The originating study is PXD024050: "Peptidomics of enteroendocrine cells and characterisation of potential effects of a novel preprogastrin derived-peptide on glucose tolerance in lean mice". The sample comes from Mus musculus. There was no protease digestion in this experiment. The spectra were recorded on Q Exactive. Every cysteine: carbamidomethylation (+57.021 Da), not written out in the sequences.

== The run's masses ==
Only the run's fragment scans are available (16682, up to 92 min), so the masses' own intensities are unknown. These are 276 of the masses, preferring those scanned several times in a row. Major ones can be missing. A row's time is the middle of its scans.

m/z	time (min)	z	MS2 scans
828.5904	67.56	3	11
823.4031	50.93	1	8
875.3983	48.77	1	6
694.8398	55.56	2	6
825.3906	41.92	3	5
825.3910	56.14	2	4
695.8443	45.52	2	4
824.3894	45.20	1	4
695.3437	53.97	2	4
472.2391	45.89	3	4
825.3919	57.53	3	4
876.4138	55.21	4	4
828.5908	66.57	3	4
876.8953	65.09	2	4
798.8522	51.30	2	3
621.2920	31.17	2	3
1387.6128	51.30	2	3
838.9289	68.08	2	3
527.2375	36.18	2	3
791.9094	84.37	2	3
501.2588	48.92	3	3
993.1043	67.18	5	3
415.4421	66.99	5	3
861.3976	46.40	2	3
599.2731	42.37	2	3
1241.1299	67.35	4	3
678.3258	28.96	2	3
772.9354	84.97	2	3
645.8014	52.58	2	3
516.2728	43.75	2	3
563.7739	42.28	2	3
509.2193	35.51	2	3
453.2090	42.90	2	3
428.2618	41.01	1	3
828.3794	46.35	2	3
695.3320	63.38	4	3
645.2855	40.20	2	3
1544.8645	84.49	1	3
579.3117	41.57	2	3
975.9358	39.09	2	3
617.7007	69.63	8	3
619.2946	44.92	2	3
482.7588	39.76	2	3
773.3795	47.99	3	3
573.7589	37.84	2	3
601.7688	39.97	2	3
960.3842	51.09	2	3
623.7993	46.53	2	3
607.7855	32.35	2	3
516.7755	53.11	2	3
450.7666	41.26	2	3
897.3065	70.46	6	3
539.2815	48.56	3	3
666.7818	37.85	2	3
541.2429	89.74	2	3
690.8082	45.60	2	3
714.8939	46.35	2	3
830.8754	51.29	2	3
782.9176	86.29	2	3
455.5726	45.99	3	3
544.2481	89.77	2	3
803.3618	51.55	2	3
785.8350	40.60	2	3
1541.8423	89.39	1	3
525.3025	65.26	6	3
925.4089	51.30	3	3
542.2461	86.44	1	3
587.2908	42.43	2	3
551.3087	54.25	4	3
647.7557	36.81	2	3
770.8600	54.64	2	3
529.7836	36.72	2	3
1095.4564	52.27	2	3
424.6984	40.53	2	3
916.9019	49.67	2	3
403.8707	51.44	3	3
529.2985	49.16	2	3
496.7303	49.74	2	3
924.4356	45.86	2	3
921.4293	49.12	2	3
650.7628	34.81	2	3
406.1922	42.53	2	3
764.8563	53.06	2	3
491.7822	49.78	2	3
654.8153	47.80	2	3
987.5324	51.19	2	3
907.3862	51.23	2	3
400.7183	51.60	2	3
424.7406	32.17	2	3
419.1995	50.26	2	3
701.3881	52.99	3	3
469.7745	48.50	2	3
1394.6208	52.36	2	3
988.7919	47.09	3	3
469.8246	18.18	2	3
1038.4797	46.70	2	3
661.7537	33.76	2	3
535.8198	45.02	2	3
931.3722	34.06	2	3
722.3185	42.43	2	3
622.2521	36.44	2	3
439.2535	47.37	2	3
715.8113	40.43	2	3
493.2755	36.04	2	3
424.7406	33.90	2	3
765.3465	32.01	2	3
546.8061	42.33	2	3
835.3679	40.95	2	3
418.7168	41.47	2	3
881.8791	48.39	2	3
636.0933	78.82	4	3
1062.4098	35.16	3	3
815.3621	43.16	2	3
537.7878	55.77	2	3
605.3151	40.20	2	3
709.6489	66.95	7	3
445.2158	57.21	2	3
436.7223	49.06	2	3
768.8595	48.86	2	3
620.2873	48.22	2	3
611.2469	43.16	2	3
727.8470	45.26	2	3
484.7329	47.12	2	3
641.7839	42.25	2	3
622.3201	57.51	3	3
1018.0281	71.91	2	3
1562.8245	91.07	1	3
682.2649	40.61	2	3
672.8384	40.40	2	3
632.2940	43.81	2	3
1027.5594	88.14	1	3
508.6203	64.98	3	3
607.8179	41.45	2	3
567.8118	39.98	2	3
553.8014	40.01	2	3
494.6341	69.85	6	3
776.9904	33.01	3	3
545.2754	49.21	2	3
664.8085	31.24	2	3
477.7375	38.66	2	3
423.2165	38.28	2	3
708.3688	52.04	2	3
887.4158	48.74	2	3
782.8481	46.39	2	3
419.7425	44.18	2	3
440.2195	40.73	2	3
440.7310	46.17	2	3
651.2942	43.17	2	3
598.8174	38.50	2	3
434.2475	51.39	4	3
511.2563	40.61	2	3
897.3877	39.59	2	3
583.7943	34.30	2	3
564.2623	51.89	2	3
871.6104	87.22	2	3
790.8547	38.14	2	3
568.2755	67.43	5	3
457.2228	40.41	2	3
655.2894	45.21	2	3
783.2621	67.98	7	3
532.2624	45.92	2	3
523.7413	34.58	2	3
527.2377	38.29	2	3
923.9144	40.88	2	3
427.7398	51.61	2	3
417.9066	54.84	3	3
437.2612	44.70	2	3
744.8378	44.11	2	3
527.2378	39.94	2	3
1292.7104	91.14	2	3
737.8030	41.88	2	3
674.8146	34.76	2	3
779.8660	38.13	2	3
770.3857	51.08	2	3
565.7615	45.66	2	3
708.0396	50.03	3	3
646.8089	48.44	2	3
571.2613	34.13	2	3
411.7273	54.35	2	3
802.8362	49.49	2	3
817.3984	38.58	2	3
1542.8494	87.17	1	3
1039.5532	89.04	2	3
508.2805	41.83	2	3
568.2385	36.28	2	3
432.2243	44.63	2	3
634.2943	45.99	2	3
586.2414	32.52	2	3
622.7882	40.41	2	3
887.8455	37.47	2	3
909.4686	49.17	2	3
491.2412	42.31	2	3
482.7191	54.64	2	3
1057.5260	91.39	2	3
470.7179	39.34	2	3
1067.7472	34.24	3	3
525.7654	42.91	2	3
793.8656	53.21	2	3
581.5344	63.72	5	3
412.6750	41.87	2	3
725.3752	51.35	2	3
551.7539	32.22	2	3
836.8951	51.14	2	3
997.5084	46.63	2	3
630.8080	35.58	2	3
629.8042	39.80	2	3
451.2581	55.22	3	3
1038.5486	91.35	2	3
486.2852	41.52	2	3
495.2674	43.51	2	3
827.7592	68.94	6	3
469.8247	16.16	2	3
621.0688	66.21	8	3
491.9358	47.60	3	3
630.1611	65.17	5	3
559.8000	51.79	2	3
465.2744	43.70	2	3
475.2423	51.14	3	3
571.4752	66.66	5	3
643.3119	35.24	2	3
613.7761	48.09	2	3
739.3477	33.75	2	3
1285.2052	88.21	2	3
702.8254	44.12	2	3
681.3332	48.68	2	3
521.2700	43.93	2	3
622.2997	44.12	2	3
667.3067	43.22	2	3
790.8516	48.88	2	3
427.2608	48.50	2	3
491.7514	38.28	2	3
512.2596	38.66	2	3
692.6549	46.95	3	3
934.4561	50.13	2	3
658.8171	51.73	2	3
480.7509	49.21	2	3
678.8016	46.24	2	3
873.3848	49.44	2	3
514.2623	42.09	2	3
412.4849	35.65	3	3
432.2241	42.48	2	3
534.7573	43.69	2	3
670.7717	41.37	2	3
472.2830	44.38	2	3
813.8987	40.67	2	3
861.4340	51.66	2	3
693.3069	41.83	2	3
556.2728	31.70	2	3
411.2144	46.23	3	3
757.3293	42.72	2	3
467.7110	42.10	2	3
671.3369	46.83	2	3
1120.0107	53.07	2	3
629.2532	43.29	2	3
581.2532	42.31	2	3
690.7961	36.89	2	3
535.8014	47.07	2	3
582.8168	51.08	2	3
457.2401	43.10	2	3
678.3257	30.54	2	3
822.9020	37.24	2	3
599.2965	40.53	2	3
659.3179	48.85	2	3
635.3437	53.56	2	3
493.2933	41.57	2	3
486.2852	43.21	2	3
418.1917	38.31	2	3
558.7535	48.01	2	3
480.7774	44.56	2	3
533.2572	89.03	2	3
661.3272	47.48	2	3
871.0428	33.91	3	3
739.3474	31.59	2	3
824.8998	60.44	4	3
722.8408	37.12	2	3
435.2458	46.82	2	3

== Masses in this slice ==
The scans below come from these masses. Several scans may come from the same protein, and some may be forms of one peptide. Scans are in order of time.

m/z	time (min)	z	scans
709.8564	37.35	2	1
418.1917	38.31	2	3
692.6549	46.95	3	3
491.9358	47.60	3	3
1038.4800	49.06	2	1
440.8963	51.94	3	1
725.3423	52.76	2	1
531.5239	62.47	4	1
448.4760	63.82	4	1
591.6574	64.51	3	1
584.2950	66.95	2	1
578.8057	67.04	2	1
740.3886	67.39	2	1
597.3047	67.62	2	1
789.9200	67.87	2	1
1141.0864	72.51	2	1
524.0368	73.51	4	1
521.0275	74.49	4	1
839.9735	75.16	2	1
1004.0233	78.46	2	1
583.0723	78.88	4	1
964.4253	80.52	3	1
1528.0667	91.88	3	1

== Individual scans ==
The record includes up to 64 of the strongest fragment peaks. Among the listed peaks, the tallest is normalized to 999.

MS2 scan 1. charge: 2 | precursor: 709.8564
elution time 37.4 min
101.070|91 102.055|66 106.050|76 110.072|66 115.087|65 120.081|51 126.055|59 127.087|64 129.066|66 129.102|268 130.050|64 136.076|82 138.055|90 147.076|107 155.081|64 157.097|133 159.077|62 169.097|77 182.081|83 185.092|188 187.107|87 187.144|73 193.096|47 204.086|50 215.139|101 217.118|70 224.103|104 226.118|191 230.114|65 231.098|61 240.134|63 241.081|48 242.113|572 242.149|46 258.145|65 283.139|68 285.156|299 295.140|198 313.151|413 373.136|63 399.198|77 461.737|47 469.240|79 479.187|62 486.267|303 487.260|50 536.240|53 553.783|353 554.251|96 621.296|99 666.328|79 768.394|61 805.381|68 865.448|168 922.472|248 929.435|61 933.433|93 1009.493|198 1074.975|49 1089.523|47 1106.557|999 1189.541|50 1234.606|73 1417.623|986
Sequence: SPGAPSGPGPQPNQK, 0.99
From: Zyxin (Zyx, Q62523)
Peaks accounted for: 101.070 is imm(Q), 127.087 is int(PG-CO), 129.066 is int(GA), 129.102 is y1-H2O+, 155.081 is int(PG), 157.097 is a2+, 169.097 is int(AP), 185.092 is b2+, 224.103 is b3-H2O+, 226.118 is int(PQ), 242.113 is b3+, 258.145 is y2-NH3+, 283.139 is int(GPQ), 285.156 is a4+, 295.140 is b4-H2O+, 313.151 is b4+, 461.737 is y9++, 469.240 is y4-NH3+, 486.267 is y4+, 536.240 is b7-H2O+, 553.783 is y11++, 554.251 is b7+, 666.328 is y14++, 768.394 is y7+, 805.381 is b10+, 865.448 is y8+, 922.472 is y9+, 933.433 is b11+, 1009.493 is y10+, 1089.523 is y11-NH3+, 1106.557 is y11+, 1234.606 is y13+

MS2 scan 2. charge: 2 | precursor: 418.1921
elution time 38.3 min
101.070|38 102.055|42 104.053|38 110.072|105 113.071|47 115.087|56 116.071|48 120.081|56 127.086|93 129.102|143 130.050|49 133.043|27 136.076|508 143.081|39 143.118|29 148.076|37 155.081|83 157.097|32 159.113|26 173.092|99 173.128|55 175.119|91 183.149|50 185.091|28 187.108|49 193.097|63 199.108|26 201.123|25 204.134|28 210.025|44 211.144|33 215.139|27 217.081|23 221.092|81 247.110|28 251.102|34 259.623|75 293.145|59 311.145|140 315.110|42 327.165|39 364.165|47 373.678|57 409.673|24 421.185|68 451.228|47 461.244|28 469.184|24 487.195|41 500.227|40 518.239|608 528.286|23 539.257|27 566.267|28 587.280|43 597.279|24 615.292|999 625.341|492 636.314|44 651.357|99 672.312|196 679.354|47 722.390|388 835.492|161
Sequence: YGPPGCGK, 0.98
From: Transitional endoplasmic reticulum ATPase (Vcp, Q01853) (or a close relative)
Peaks accounted for: 127.086 is int(GP-CO), 129.102 is y1-H2O+, 133.043 is imm(C(cam)), 136.076 is imm(Y), 155.081 is int(GP), 187.108 is y2-NH3+, 193.097 is a2+, 204.134 is y2+, 221.092 is b2+, 259.623 is y5++, 315.110 is int(PGC), 364.165 is y3+, 421.185 is y4+, 469.184 is int(PPGCG), 518.239 is y5+, 615.292 is y6+, 672.312 is y7+

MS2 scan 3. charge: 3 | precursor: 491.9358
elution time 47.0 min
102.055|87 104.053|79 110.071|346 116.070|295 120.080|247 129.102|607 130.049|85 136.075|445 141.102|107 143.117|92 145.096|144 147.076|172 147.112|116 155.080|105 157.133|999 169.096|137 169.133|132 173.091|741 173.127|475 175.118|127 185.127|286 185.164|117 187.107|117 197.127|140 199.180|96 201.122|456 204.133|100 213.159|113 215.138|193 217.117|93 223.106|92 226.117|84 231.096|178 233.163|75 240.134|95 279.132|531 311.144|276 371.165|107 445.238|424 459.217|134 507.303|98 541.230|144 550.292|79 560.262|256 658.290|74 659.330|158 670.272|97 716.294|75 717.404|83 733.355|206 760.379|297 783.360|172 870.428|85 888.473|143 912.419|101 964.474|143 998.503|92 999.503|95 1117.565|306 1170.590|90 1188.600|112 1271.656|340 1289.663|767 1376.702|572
Sequence: AITATQKTVDGPSGK, 0.99
From: Glyceraldehyde-3-phosphate dehydrogenase (Gapdh, P16858)
Peaks accounted for: 129.102 is y1-H2O+, 147.112 is y1+, 157.133 is a2+, 185.127 is b2+, 187.107 is y2-NH3+, 204.133 is y2+, 445.238 is y5+, 550.292 is y11-H2O++, 560.262 is y6+, 659.330 is y7+, 760.379 is y8+, 888.473 is y9+, 999.503 is y10-NH3+, 1117.565 is y11+, 1271.656 is y13-H2O+, 1289.663 is y13+

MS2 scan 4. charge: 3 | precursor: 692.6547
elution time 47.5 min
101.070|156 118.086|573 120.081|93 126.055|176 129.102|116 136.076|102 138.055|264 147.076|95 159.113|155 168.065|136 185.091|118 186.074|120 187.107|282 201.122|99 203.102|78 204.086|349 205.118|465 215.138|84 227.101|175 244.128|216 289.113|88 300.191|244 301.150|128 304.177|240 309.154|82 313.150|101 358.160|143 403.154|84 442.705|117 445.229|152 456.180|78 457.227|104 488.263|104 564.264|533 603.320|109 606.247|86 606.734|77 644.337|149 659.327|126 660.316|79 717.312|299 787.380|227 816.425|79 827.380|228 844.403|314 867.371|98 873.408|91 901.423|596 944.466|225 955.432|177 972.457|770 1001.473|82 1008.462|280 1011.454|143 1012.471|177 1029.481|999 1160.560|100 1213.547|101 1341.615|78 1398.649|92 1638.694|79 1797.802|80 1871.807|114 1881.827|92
Sequence: RFPSGNQGGAGPSQGSGGGTGGSV, 0.99
From: Transitional endoplasmic reticulum ATPase (Vcp, Q01853)
Peaks accounted for: 101.070 is imm(Q), 118.086 is y1+, 120.081 is imm(F), 185.091 is int(PS), 187.107 is y2-H2O+, 201.122 is b3++, 205.118 is y2+, 244.128 is y3-H2O+, 301.150 is y4-H2O+, 304.177 is b2+, 313.150 is int(PSQ), 442.705 is b9-NH3++, 488.263 is b4+, 659.327 is b6+, 717.312 is y10-H2O+, 787.380 is b7+, 827.380 is b8-NH3+, 844.403 is b8+, 901.423 is b9+, 944.466 is a10+, 955.432 is b10-NH3+, 972.457 is b10+, 1012.471 is b11-NH3+, 1029.481 is b11+, 1213.547 is b13+, 1341.615 is b14+, 1398.649 is b15+, 1797.802 is b21-NH3+, 1871.807 is b22+

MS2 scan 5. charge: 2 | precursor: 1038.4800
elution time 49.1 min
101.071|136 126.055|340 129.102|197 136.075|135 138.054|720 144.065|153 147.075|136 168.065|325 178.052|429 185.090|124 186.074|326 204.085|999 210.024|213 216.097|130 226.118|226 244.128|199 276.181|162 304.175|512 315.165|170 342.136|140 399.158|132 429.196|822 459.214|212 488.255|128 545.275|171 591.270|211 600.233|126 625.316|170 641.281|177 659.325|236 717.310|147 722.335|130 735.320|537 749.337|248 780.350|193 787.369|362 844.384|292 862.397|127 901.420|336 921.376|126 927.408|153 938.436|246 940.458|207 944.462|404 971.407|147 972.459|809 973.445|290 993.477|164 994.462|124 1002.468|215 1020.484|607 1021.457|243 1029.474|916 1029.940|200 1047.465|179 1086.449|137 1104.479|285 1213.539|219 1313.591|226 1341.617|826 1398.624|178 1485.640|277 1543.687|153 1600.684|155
The same neutral mass as scan 4, in a different charge state, but 2 min later. Shared peaks include that scan's b7+, b8+, b9+, b10+, b11+, b13+, b14+ and b15+.
Sequence: RFPSGNQGGAGPSQGSGGGTGGSV, 0.90
From: Transitional endoplasmic reticulum ATPase (Vcp, Q01853)
Peaks accounted for: 101.071 is imm(Q), 216.097 is int(GGT), 226.118 is int(AGP), 244.128 is y3-H2O+, 276.181 is a2+, 304.175 is b2+, 459.214 is y6-H2O+, 488.255 is b4+, 545.275 is b5+, 591.270 is y8+, 659.325 is b6+, 717.310 is y10-H2O+, 735.320 is y10+, 787.369 is b7+, 844.384 is b8+, 901.420 is b9+, 927.408 is b22-H2O++, 944.462 is a10+, 971.407 is b23-NH3++, 972.459 is b10+, 1029.474 is b11+, 1029.940 is prec-NH3++, 1047.465 is y13+, 1086.449 is y14-H2O+, 1104.479 is y14+, 1213.539 is b13+, 1341.617 is b14+, 1398.624 is b15+, 1485.640 is b16+

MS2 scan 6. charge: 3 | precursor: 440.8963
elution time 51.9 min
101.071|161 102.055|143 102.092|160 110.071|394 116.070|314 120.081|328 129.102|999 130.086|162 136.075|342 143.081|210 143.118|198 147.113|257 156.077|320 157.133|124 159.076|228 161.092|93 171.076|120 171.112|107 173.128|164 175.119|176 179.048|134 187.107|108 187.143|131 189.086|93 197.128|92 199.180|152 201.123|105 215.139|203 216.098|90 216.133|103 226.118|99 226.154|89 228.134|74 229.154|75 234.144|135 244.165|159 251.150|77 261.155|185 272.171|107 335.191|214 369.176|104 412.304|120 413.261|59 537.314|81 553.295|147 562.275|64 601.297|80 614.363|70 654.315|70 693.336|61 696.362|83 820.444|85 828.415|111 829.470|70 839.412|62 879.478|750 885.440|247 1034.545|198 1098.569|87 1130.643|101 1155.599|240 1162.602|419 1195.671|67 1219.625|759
Sequence: TGGAVDRLTDTSK, 0.99
From: Tubulin polymerization-promoting protein family member 3 (Tppp3, Q9CRB6)
Peaks accounted for: 129.102 is y1-H2O+, 130.086 is y1-NH3+, 147.113 is y1+, 159.076 is b2+, 216.098 is b3+, 216.133 is y2-H2O+, 228.134 is int(GAV), 234.144 is y2+, 335.191 is y3+, 553.295 is y10++, 820.444 is y7+, 1034.545 is y9+, 1162.602 is y11+, 1219.625 is y12+

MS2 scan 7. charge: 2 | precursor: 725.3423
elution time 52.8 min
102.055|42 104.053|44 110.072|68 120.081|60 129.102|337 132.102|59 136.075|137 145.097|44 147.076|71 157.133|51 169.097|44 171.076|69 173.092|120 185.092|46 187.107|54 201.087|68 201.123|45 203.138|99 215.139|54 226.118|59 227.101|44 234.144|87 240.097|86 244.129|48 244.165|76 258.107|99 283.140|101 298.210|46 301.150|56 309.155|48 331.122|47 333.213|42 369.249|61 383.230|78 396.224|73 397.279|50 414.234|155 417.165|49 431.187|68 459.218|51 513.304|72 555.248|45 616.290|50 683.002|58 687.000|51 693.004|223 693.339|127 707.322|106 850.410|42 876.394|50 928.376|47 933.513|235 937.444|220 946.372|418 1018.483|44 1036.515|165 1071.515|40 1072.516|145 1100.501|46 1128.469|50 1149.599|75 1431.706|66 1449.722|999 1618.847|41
Sequence: (ac)-ASGADSKGDDLSTAI, 0.90
From: Transitional endoplasmic reticulum ATPase (Vcp, Q01853)
Peaks accounted for: 132.102 is y1+, 173.092 is a2+, 201.087 is b2+, 203.138 is y2+, 240.097 is b3-H2O+, 258.107 is b3+, 616.290 is y13-H2O++, 946.372 is b10+, 1128.469 is b12-H2O+

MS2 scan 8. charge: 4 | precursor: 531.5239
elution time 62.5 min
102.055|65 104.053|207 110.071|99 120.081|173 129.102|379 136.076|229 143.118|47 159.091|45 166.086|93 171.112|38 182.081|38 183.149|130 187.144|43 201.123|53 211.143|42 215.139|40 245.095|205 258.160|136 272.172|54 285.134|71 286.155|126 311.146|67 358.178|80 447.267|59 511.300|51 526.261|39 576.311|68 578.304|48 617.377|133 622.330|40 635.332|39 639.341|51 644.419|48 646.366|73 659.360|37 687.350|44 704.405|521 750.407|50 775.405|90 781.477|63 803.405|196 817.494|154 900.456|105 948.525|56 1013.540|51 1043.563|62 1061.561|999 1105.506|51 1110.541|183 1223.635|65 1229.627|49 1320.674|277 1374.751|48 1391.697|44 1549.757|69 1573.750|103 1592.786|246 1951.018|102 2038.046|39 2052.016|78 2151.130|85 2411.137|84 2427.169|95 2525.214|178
Sequence: RKPEYEPIGSTDEAQKKF, 0.90
From: ADP-ribosylation factor GTPase-activating protein 3 (Arfgap3, Q9D8S3)
Peaks accounted for: 102.055 is imm(E), 120.081 is imm(F), 136.076 is imm(Y), 166.086 is y1+, 511.300 is b4+, 750.407 is y6+, 775.405 is a6+, 803.405 is b6+, 900.456 is b7+, 1013.540 is b8+, 1110.541 is y10+, 1223.635 is y11+, 1320.674 is y12+, 1573.750 is b14+

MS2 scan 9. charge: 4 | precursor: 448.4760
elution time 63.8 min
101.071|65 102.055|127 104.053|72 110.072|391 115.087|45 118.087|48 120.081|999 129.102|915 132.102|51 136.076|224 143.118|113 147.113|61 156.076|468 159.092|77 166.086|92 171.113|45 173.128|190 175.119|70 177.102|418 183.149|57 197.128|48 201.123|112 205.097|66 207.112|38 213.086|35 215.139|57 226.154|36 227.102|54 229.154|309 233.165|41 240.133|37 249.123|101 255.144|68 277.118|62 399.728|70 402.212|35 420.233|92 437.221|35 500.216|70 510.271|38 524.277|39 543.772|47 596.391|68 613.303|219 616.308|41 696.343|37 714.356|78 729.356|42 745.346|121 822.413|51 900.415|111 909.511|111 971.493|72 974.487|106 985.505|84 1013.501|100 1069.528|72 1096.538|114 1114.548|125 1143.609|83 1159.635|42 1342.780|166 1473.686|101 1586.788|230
Sequence: GFINRNDTKEDVFVH, 0.99
From: Y-box-binding protein 1 (Ybx1, P62960) (or a close relative)
Peaks accounted for: 102.055 is imm(E), 110.072 is imm(H), 120.081 is imm(F), 156.076 is y1+, 177.102 is a2+, 205.097 is b2+, 255.144 is y2+, 402.212 is y3+, 437.221 is y7++, 500.216 is int(NRND), 616.308 is y5+, 745.346 is y6+, 900.415 is b8-H2O+, 974.487 is y8+, 1473.686 is y12+, 1586.788 is y13+

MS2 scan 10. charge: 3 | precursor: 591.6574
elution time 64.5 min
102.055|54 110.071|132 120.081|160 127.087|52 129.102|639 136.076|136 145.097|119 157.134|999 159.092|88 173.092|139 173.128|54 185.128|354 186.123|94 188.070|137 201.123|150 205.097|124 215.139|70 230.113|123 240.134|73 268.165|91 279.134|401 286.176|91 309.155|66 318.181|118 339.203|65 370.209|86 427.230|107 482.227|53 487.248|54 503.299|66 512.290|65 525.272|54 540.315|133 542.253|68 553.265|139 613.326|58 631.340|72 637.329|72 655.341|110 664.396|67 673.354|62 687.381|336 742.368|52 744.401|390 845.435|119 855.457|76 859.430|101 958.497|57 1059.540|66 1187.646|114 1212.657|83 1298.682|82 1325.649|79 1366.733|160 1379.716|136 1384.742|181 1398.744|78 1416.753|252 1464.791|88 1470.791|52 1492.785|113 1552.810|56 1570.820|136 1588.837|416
Relative to scan 3, this peptide measures about 299.16 Da heavier. The peaks in common include that scan's b2+. Shifted by that mass: that scan's y2+ to 503.299 (y4+ here), y5+ to 744.401 (y7+ here), y6+ to 859.430 (y8+ here), y7+ to 958.497 (y9+ here), y8+ to 1059.540 (y10+ here).
Sequence: AITATQKTVDGPSGKLW, 0.99
From: Glyceraldehyde-3-phosphate dehydrogenase (Gapdh, P16858)
Peaks accounted for: 145.097 is int(TA-CO), 157.134 is a2+, 159.092 is imm(W), 173.092 is int(TA), 173.128 is int(TV-CO), 185.128 is b2+, 186.123 is int(GK), 201.123 is int(TV), 205.097 is y1+, 215.139 is int(IT), 230.113 is int(TQ), 268.165 is b3-H2O+, 286.176 is b3+, 318.181 is y2+, 339.203 is b4-H2O+, 370.209 is int(PSGK), 503.299 is y4+, 655.341 is b14-H2O++, 687.381 is y6+, 744.401 is y7+, 859.430 is y8+, 958.497 is y9+, 1059.540 is y10+, 1187.646 is y11+, 1298.682 is y12-NH3+, 1398.744 is y13-H2O+, 1416.753 is y13+, 1570.820 is y15-H2O+, 1588.837 is y15+

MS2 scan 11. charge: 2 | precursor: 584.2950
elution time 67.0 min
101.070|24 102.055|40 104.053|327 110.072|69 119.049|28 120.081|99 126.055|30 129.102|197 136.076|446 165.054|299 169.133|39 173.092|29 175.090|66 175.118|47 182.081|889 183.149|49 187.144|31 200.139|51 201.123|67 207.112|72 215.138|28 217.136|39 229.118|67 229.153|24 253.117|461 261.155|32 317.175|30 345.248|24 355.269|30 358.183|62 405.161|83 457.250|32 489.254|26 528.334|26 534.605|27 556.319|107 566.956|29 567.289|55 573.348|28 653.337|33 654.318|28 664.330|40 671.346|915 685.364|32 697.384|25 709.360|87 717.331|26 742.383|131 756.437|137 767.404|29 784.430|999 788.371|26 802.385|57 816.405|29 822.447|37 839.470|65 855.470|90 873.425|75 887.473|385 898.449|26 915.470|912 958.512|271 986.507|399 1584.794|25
Sequence: SNRVVDLMAY, 0.99
From: Glyceraldehyde-3-phosphate dehydrogenase (Gapdh, P16858)
Peaks accounted for: 104.053 is imm(M), 136.076 is imm(Y), 182.081 is y1+, 201.123 is int(DL-CO), 229.118 is int(DL), 253.117 is y2+, 358.183 is b3+, 457.250 is b4+, 556.319 is b5+, 653.337 is b6-H2O+, 654.318 is b6-NH3+, 671.346 is b6+, 756.437 is a7+, 767.404 is b7-NH3+, 784.430 is b7+, 887.473 is a8+, 898.449 is b8-NH3+, 915.470 is b8+, 958.512 is a9+, 986.507 is b9+

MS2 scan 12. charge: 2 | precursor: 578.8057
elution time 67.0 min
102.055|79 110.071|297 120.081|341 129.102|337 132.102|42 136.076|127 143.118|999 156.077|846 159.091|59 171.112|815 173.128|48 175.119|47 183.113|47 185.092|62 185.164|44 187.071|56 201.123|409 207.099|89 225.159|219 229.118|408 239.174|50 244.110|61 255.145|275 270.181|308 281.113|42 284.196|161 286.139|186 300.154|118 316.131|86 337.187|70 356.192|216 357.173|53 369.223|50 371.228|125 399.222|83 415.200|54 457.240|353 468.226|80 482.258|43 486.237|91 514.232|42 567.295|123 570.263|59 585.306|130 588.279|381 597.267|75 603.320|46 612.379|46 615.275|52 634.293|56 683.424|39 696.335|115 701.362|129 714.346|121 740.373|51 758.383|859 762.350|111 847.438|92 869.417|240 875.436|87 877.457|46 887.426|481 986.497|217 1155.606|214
Sequence: GIVEGLMTTVH, 0.99
From: Glyceraldehyde-3-phosphate dehydrogenase (Gapdh, P16858) (or a close relative)
Peaks accounted for: 102.055 is imm(E), 110.071 is imm(H), 143.118 is a2+, 156.077 is y1+, 171.112 is b2+, 173.128 is int(TV-CO), 183.113 is int(TV-H2O), 187.071 is int(EG), 201.123 is int(TV), 229.118 is int(VE), 255.145 is y2+, 270.181 is b3+, 286.139 is int(VEG), 300.154 is int(EGL), 356.192 is y3+, 371.228 is a4+, 399.222 is b4+, 457.240 is y4+, 588.279 is y5+, 701.362 is y6+, 740.373 is y7-H2O+, 758.383 is y7+, 869.417 is y8-H2O+, 887.426 is y8+, 986.497 is y9+

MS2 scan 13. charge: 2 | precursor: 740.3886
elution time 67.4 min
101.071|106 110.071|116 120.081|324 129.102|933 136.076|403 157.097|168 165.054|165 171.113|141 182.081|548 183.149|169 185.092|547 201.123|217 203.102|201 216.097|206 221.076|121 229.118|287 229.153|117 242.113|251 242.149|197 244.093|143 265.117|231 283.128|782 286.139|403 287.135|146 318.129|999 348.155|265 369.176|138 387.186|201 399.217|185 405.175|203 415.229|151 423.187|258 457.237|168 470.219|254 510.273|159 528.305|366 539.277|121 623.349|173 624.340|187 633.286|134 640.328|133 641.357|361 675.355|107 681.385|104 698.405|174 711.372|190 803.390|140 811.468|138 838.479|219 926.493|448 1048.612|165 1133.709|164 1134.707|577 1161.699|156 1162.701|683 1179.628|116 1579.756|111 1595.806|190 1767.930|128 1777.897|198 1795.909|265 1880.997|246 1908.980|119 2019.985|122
Sequence: (ac)-AKNTAIGIDLGTTY, 0.99
From: Heat shock 70 kDa protein 1A (Hspa1a, Q61696) (or a close relative)
Peaks accounted for: 136.076 is imm(Y), 182.081 is y1+, 242.149 is b2+, 265.117 is y2-H2O+, 283.128 is y2+, 286.139 is int(GID), 287.135 is int(NTA), 387.186 is int(DLGT), 415.229 is int(KNTA), 423.187 is y4-H2O+, 457.237 is b4+, 510.273 is b5-H2O+, 623.349 is b6-H2O+, 624.340 is b6-NH3+, 641.357 is b6+, 675.355 is y13-NH3++, 811.468 is b8+, 926.493 is b9+, 1179.628 is b12-H2O+

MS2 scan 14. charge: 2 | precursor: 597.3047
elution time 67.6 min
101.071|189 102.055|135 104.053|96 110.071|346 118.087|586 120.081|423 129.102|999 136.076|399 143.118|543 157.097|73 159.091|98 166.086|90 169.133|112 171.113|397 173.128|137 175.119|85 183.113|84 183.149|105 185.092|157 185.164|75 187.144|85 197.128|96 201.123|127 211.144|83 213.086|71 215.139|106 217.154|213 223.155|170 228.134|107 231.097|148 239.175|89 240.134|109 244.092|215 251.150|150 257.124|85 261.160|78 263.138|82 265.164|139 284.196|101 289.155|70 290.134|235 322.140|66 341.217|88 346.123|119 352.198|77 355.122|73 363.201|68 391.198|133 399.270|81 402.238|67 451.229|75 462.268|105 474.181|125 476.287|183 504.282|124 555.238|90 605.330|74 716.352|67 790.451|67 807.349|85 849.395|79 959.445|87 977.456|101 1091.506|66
Sequence: GILGYTEDQVV, 0.99
From: Glyceraldehyde-3-phosphate dehydrogenase (Gapdh, P16858)
Peaks accounted for: 101.071 is imm(Q), 102.055 is imm(E), 118.087 is y1+, 136.076 is imm(Y), 143.118 is a2+, 171.113 is b2+, 217.154 is y2+, 284.196 is b3+, 322.140 is int(GYT), 341.217 is b4+, 346.123 is int(TED), 474.181 is int(TEDQ), 476.287 is a5+, 504.282 is b5+, 605.330 is b6+, 716.352 is b7-H2O+, 849.395 is b8+, 959.445 is b9-H2O+, 977.456 is b9+

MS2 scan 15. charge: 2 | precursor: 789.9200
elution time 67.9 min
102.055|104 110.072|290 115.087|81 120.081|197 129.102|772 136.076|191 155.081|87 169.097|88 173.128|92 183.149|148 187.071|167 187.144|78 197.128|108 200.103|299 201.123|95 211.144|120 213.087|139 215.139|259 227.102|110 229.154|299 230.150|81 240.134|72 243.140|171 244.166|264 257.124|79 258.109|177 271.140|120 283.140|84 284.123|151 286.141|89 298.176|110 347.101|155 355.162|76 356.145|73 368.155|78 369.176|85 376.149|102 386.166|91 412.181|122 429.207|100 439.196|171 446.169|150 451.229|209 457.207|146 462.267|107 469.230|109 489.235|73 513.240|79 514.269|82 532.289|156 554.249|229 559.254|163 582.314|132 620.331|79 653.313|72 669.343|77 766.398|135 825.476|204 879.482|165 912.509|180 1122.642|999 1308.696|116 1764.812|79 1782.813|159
Sequence: AAGAGEPLSPEELLPK, 0.90
From: Mitochondrial import receptor subunit TOM22 homolog (Tomm22, Q9CPQ3)
Peaks accounted for: 102.055 is imm(E), 115.087 is a2+, 129.102 is y1-H2O+, 200.103 is b3+, 244.166 is y2+, 257.124 is int(AGAG), 258.109 is int(AGE), 271.140 is b4+, 284.123 is int(GEP), 298.176 is int(PLS), 355.162 is int(AGEP), 356.145 is int(PEE), 429.207 is a6+, 439.196 is b6-H2O+, 457.207 is b6+, 469.230 is int(PEEL), 554.249 is b7+, 582.314 is int(PEELL), 653.313 is int(PLSPEE), 825.476 is y7+, 912.509 is y8+, 1122.642 is y10+, 1308.696 is y12+

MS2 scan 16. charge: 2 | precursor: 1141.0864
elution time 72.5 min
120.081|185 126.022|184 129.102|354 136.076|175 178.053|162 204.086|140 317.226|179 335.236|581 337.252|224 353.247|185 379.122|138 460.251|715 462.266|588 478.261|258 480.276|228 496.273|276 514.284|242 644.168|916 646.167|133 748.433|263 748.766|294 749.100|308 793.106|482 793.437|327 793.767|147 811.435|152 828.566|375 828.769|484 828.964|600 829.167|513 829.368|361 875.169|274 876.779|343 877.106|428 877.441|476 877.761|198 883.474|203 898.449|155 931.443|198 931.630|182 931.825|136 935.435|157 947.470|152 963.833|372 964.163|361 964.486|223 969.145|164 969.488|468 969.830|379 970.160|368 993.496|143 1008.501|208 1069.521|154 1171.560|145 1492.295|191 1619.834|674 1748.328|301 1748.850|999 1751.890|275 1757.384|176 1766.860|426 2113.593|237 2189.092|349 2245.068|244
Sequence: no reliable match

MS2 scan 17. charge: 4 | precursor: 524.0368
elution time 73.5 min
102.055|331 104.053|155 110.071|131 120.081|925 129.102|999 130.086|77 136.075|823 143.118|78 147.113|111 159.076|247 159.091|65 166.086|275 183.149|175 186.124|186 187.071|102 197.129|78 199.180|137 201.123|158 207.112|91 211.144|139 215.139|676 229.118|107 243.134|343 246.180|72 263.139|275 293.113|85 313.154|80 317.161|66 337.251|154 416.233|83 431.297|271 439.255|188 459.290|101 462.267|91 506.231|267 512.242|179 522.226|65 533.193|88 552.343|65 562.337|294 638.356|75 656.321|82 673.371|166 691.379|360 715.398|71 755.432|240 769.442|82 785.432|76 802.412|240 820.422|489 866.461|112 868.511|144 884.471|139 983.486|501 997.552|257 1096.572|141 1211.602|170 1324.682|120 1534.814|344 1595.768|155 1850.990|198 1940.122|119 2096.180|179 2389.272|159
Sequence: LESTKPIIDLYEEMGKVK, 0.99
From: UMP-CMP kinase (Cmpk1, Q9DBP5)
Peaks accounted for: 102.055 is imm(E), 104.053 is imm(M), 129.102 is y1-H2O+, 130.086 is y1-NH3+, 136.075 is imm(Y), 147.113 is y1+, 183.149 is int(PI-CO), 186.124 is int(GK), 201.123 is int(ID-CO), 211.144 is int(PI), 215.139 is a2+, 229.118 is int(ID), 243.134 is b2+, 246.180 is y2+, 293.113 is int(YE), 317.161 is int(MGK), 416.233 is int(MGKV), 431.297 is y4+, 439.255 is int(PIID), 552.343 is int(PIIDL), 562.337 is y5+, 638.356 is b6-H2O+, 673.371 is y6-H2O+, 691.379 is y6+, 715.398 is int(PIIDLY), 769.442 is b7+, 802.412 is y7-H2O+, 820.422 is y7+, 983.486 is y8+, 997.552 is b9+, 1096.572 is y9+, 1211.602 is y10+, 1324.682 is y11+, 1534.814 is y13+, 1850.990 is y16+

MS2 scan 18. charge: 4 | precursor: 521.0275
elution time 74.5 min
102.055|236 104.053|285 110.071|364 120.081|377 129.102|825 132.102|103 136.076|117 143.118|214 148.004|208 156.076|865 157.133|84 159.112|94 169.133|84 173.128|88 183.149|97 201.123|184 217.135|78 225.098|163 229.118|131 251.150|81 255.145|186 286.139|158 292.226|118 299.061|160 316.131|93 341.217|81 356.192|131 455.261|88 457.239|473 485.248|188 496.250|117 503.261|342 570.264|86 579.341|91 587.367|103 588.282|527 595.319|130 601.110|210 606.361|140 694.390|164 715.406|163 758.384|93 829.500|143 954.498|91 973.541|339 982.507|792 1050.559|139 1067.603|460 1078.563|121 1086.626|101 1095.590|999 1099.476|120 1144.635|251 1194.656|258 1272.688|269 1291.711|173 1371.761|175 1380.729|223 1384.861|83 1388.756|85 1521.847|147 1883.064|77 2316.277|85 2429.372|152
Relative to scan 12, the neutral mass is about 924.48 Da heavier. Recurring here: that scan's y1+, y2+, y3+, y4+, y5+ and y7+. Moved by the same mass: that scan's b2+ to 1095.590 (b10+ here), b3+ to 1194.656 (b11+ here).
Sequence: AKVIHDNFGIVEGLMTTVH, 0.95
From: Glyceraldehyde-3-phosphate dehydrogenase (Gapdh, P16858)
Peaks accounted for: 102.055 is imm(E), 104.053 is imm(M), 110.071 is imm(H), 120.081 is imm(F), 156.076 is y1+, 173.128 is int(TV-CO), 201.123 is int(TV), 229.118 is int(VE), 251.150 is int(IH), 255.145 is y2+, 286.139 is int(VEG), 356.192 is y3+, 457.239 is y4+, 570.264 is y5-H2O+, 588.282 is y5+, 758.384 is y7+, 954.498 is b18-H2O++, 982.507 is b9+, 1067.603 is a10+, 1078.563 is b10-NH3+, 1095.590 is b10+, 1194.656 is b11+, 1380.729 is b13+

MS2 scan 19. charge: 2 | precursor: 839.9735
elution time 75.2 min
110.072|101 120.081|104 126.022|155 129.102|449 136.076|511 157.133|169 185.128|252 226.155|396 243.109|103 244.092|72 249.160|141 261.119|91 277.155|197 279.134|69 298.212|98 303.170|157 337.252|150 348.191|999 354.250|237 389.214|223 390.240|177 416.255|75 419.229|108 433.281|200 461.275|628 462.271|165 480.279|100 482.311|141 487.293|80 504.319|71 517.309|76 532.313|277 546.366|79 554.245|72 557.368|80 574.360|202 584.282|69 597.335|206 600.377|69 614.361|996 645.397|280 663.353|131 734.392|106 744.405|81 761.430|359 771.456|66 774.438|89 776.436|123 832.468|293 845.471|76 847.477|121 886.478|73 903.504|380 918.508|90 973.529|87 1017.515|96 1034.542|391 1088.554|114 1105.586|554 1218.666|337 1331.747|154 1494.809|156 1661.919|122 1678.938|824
Sequence: AIYLLAMAAFPKKQN, 0.99
From: Cytochrome c oxidase subunit 7A2, mitochondrial (Cox7a2, P48771)
Peaks accounted for: 120.081 is imm(F), 136.076 is imm(Y), 157.133 is a2+, 185.128 is b2+, 226.155 is int(PK), 243.109 is y2-H2O+, 244.092 is y2-NH3+, 249.160 is int(IY-CO), 261.119 is y2+, 277.155 is int(IY), 298.212 is int(LLA), 348.191 is b3+, 354.250 is int(PKK), 389.214 is y3+, 390.240 is int(IYL), 433.281 is a4+, 461.275 is b4+, 482.311 is int(PKKQ), 517.309 is y4+, 546.366 is a5+, 574.360 is b5+, 597.335 is y5-NH3+, 614.361 is y5+, 645.397 is b6+, 744.405 is y6-NH3+, 761.430 is y6+, 776.436 is b7+, 832.468 is y7+, 847.477 is b8+, 886.478 is y8-NH3+, 903.504 is y8+, 918.508 is b9+, 1017.515 is y9-NH3+, 1034.542 is y9+, 1088.554 is y10-NH3+, 1105.586 is y10+, 1218.666 is y11+, 1331.747 is y12+, 1494.809 is y13+, 1678.938 is prec+

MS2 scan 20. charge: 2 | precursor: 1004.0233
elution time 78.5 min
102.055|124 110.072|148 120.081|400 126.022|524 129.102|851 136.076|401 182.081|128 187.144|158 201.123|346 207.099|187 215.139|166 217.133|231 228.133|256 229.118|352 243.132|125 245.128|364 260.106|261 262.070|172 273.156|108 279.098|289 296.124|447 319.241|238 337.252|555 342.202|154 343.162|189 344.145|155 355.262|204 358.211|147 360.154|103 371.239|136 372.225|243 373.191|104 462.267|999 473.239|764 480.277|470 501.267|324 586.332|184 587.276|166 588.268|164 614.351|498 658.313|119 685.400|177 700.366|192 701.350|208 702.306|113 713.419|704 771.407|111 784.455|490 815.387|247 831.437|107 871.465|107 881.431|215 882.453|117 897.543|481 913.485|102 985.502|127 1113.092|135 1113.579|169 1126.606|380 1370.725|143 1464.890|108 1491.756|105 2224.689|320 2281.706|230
Sequence: SGKVEIVAINDPFIDLNY, 0.99
From: Glyceraldehyde-3-phosphate dehydrogenase (Gapdh, P16858)
Peaks accounted for: 102.055 is imm(E), 120.081 is imm(F), 136.076 is imm(Y), 182.081 is y1+, 273.156 is b3+, 279.098 is y2-NH3+, 296.124 is y2+, 342.202 is int(VEI), 343.162 is int(IND), 358.211 is int(PFI), 360.154 is int(DPF), 372.225 is b4+, 473.239 is int(DPFI), 501.267 is b5+, 614.351 is b6+, 700.366 is int(PFIDLN), 713.419 is b7+, 784.455 is b8+, 881.431 is y7+, 897.543 is b9+, 913.485 is b17++, 1126.606 is b11+, 1370.725 is b13+

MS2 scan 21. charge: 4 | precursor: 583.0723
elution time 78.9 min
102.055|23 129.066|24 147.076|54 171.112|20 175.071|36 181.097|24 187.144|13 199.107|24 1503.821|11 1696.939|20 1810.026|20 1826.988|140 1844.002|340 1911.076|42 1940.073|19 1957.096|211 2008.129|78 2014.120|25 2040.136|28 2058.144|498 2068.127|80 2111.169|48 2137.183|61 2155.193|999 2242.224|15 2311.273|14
Sequence: SSPTIPSRLYSLLFRRTSTF, 0.90
From: Cytochrome b-c1 complex subunit 9 (Uqcr10, Q8R1I1)
Peaks accounted for: 147.076 is a2+, 171.112 is int(PT-CO), 175.071 is b2+, 181.097 is int(PT-H2O), 199.107 is int(PT), 1503.821 is y12+, 1826.988 is y15-NH3+, 1844.002 is y15+, 1940.073 is y16-NH3+, 1957.096 is y16+, 2040.136 is y17-H2O+, 2058.144 is y17+, 2137.183 is y18-H2O+, 2155.193 is y18+, 2242.224 is y19+

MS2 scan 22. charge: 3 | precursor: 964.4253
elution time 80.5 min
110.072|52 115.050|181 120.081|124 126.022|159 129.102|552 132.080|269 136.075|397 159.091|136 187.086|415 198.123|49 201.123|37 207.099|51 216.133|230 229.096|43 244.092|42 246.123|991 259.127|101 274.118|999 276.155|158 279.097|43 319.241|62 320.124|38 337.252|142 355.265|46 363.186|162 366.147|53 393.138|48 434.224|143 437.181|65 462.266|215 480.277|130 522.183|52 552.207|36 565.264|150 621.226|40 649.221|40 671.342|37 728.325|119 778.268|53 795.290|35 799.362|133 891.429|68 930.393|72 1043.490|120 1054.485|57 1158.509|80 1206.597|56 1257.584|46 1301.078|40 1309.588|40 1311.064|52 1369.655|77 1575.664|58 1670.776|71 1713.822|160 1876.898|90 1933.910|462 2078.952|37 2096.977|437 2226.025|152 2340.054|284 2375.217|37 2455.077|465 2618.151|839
Sequence: SWYDNEYGYSNRVVDLMAYMASKE, 0.99
From: Glyceraldehyde-3-phosphate dehydrogenase (Gapdh, P16858)
Peaks accounted for: 136.075 is imm(Y), 159.091 is imm(W), 198.123 is int(SK-H2O), 216.133 is int(SK), 244.092 is int(NE), 246.123 is a2+, 259.127 is y2-NH3+, 274.118 is b2+, 276.155 is y2+, 279.097 is int(YD), 363.186 is y3+, 366.147 is int(MAY), 393.138 is int(YDN), 434.224 is y4+, 437.181 is b3+, 522.183 is int(YDNE), 552.207 is b4+, 565.264 is y5+, 649.221 is b5-NH3+, 728.325 is y6+, 778.268 is b6-NH3+, 795.290 is b6+, 799.362 is y7+, 930.393 is y8+, 1043.490 is y9+, 1158.509 is y10+, 1257.584 is y11+, 1301.078 is y22-NH3++, 1309.588 is y22++, 1713.822 is y15+, 1876.898 is y16+, 1933.910 is y17+, 2078.952 is y18-H2O+, 2096.977 is y18+, 2226.025 is y19+, 2340.054 is y20+, 2455.077 is y21+, 2618.151 is y22+

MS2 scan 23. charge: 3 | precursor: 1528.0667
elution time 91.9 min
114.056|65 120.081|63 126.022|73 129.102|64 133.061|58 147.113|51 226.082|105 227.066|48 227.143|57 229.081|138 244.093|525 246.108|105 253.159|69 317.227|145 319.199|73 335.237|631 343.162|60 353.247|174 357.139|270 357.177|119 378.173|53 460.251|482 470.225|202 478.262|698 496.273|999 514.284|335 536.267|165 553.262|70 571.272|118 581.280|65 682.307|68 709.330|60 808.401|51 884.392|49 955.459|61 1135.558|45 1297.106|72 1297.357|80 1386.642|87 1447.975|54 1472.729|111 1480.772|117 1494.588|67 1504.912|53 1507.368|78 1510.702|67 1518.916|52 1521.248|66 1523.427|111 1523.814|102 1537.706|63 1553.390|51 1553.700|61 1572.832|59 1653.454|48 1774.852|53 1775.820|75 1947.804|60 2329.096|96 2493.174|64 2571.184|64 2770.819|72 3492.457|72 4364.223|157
Sequence: no confident match

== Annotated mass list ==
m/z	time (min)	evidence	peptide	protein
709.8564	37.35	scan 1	SPGAPSGPGPQPNQK	Zyx
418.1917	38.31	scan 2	YGPPGCGK	Vcp (or a close relative)
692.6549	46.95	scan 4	RFPSGNQGGAGPSQGSGGGTGGSV	Vcp
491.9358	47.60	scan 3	AITATQKTVDGPSGK	Gapdh
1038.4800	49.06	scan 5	RFPSGNQGGAGPSQGSGGGTGGSV	Vcp
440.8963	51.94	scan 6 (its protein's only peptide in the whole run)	TGGAVDRLTDTSK	Tppp3 (rests on one peptide)
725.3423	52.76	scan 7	(ac)-ASGADSKGDDLSTAI	Vcp
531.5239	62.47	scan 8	RKPEYEPIGSTDEAQKKF	Arfgap3
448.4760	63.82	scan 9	GFINRNDTKEDVFVH	Ybx1 (or a close relative)
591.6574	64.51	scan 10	AITATQKTVDGPSGKLW	Gapdh
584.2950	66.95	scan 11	SNRVVDLMAY	Gapdh
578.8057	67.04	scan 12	GIVEGLMTTVH	Gapdh (or a close relative)
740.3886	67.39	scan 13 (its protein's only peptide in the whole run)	(ac)-AKNTAIGIDLGTTY	Hspa1a (or a close relative) (rests on one peptide)
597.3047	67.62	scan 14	GILGYTEDQVV	Gapdh
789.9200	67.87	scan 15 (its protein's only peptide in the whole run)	AAGAGEPLSPEELLPK	Tomm22 (rests on one peptide)
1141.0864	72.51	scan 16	unknown	-
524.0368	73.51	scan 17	LESTKPIIDLYEEMGKVK	Cmpk1
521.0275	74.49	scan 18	AKVIHDNFGIVEGLMTTVH	Gapdh
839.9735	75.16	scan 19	AIYLLAMAAFPKKQN	Cox7a2
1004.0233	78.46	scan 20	SGKVEIVAINDPFIDLNY	Gapdh
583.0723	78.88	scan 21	SSPTIPSRLYSLLFRRTSTF	Uqcr10
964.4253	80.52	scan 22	SWYDNEYGYSNRVVDLMAYMASKE	Gapdh
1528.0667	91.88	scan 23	unknown	-

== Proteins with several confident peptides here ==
- Scans 2, 4, 5 and 7: 3 peptides of Transitional endoplasmic reticulum ATPase (Vcp, Q01853). These scans cover residues 2-16, 517-524 and 772-795 of its 806 residues. 1 of the peptides could also come from a close relative.
- Scans 3, 10, 11, 12, 14, 18, 20 and 22: 8 peptides of Glyceraldehyde-3-phosphate dehydrogenase (Gapdh, P16858). These scans cover residues 23-40, 159-194, 270-280 and 310-333 of its 333 residues. 1 of the peptides could also come from a close relative.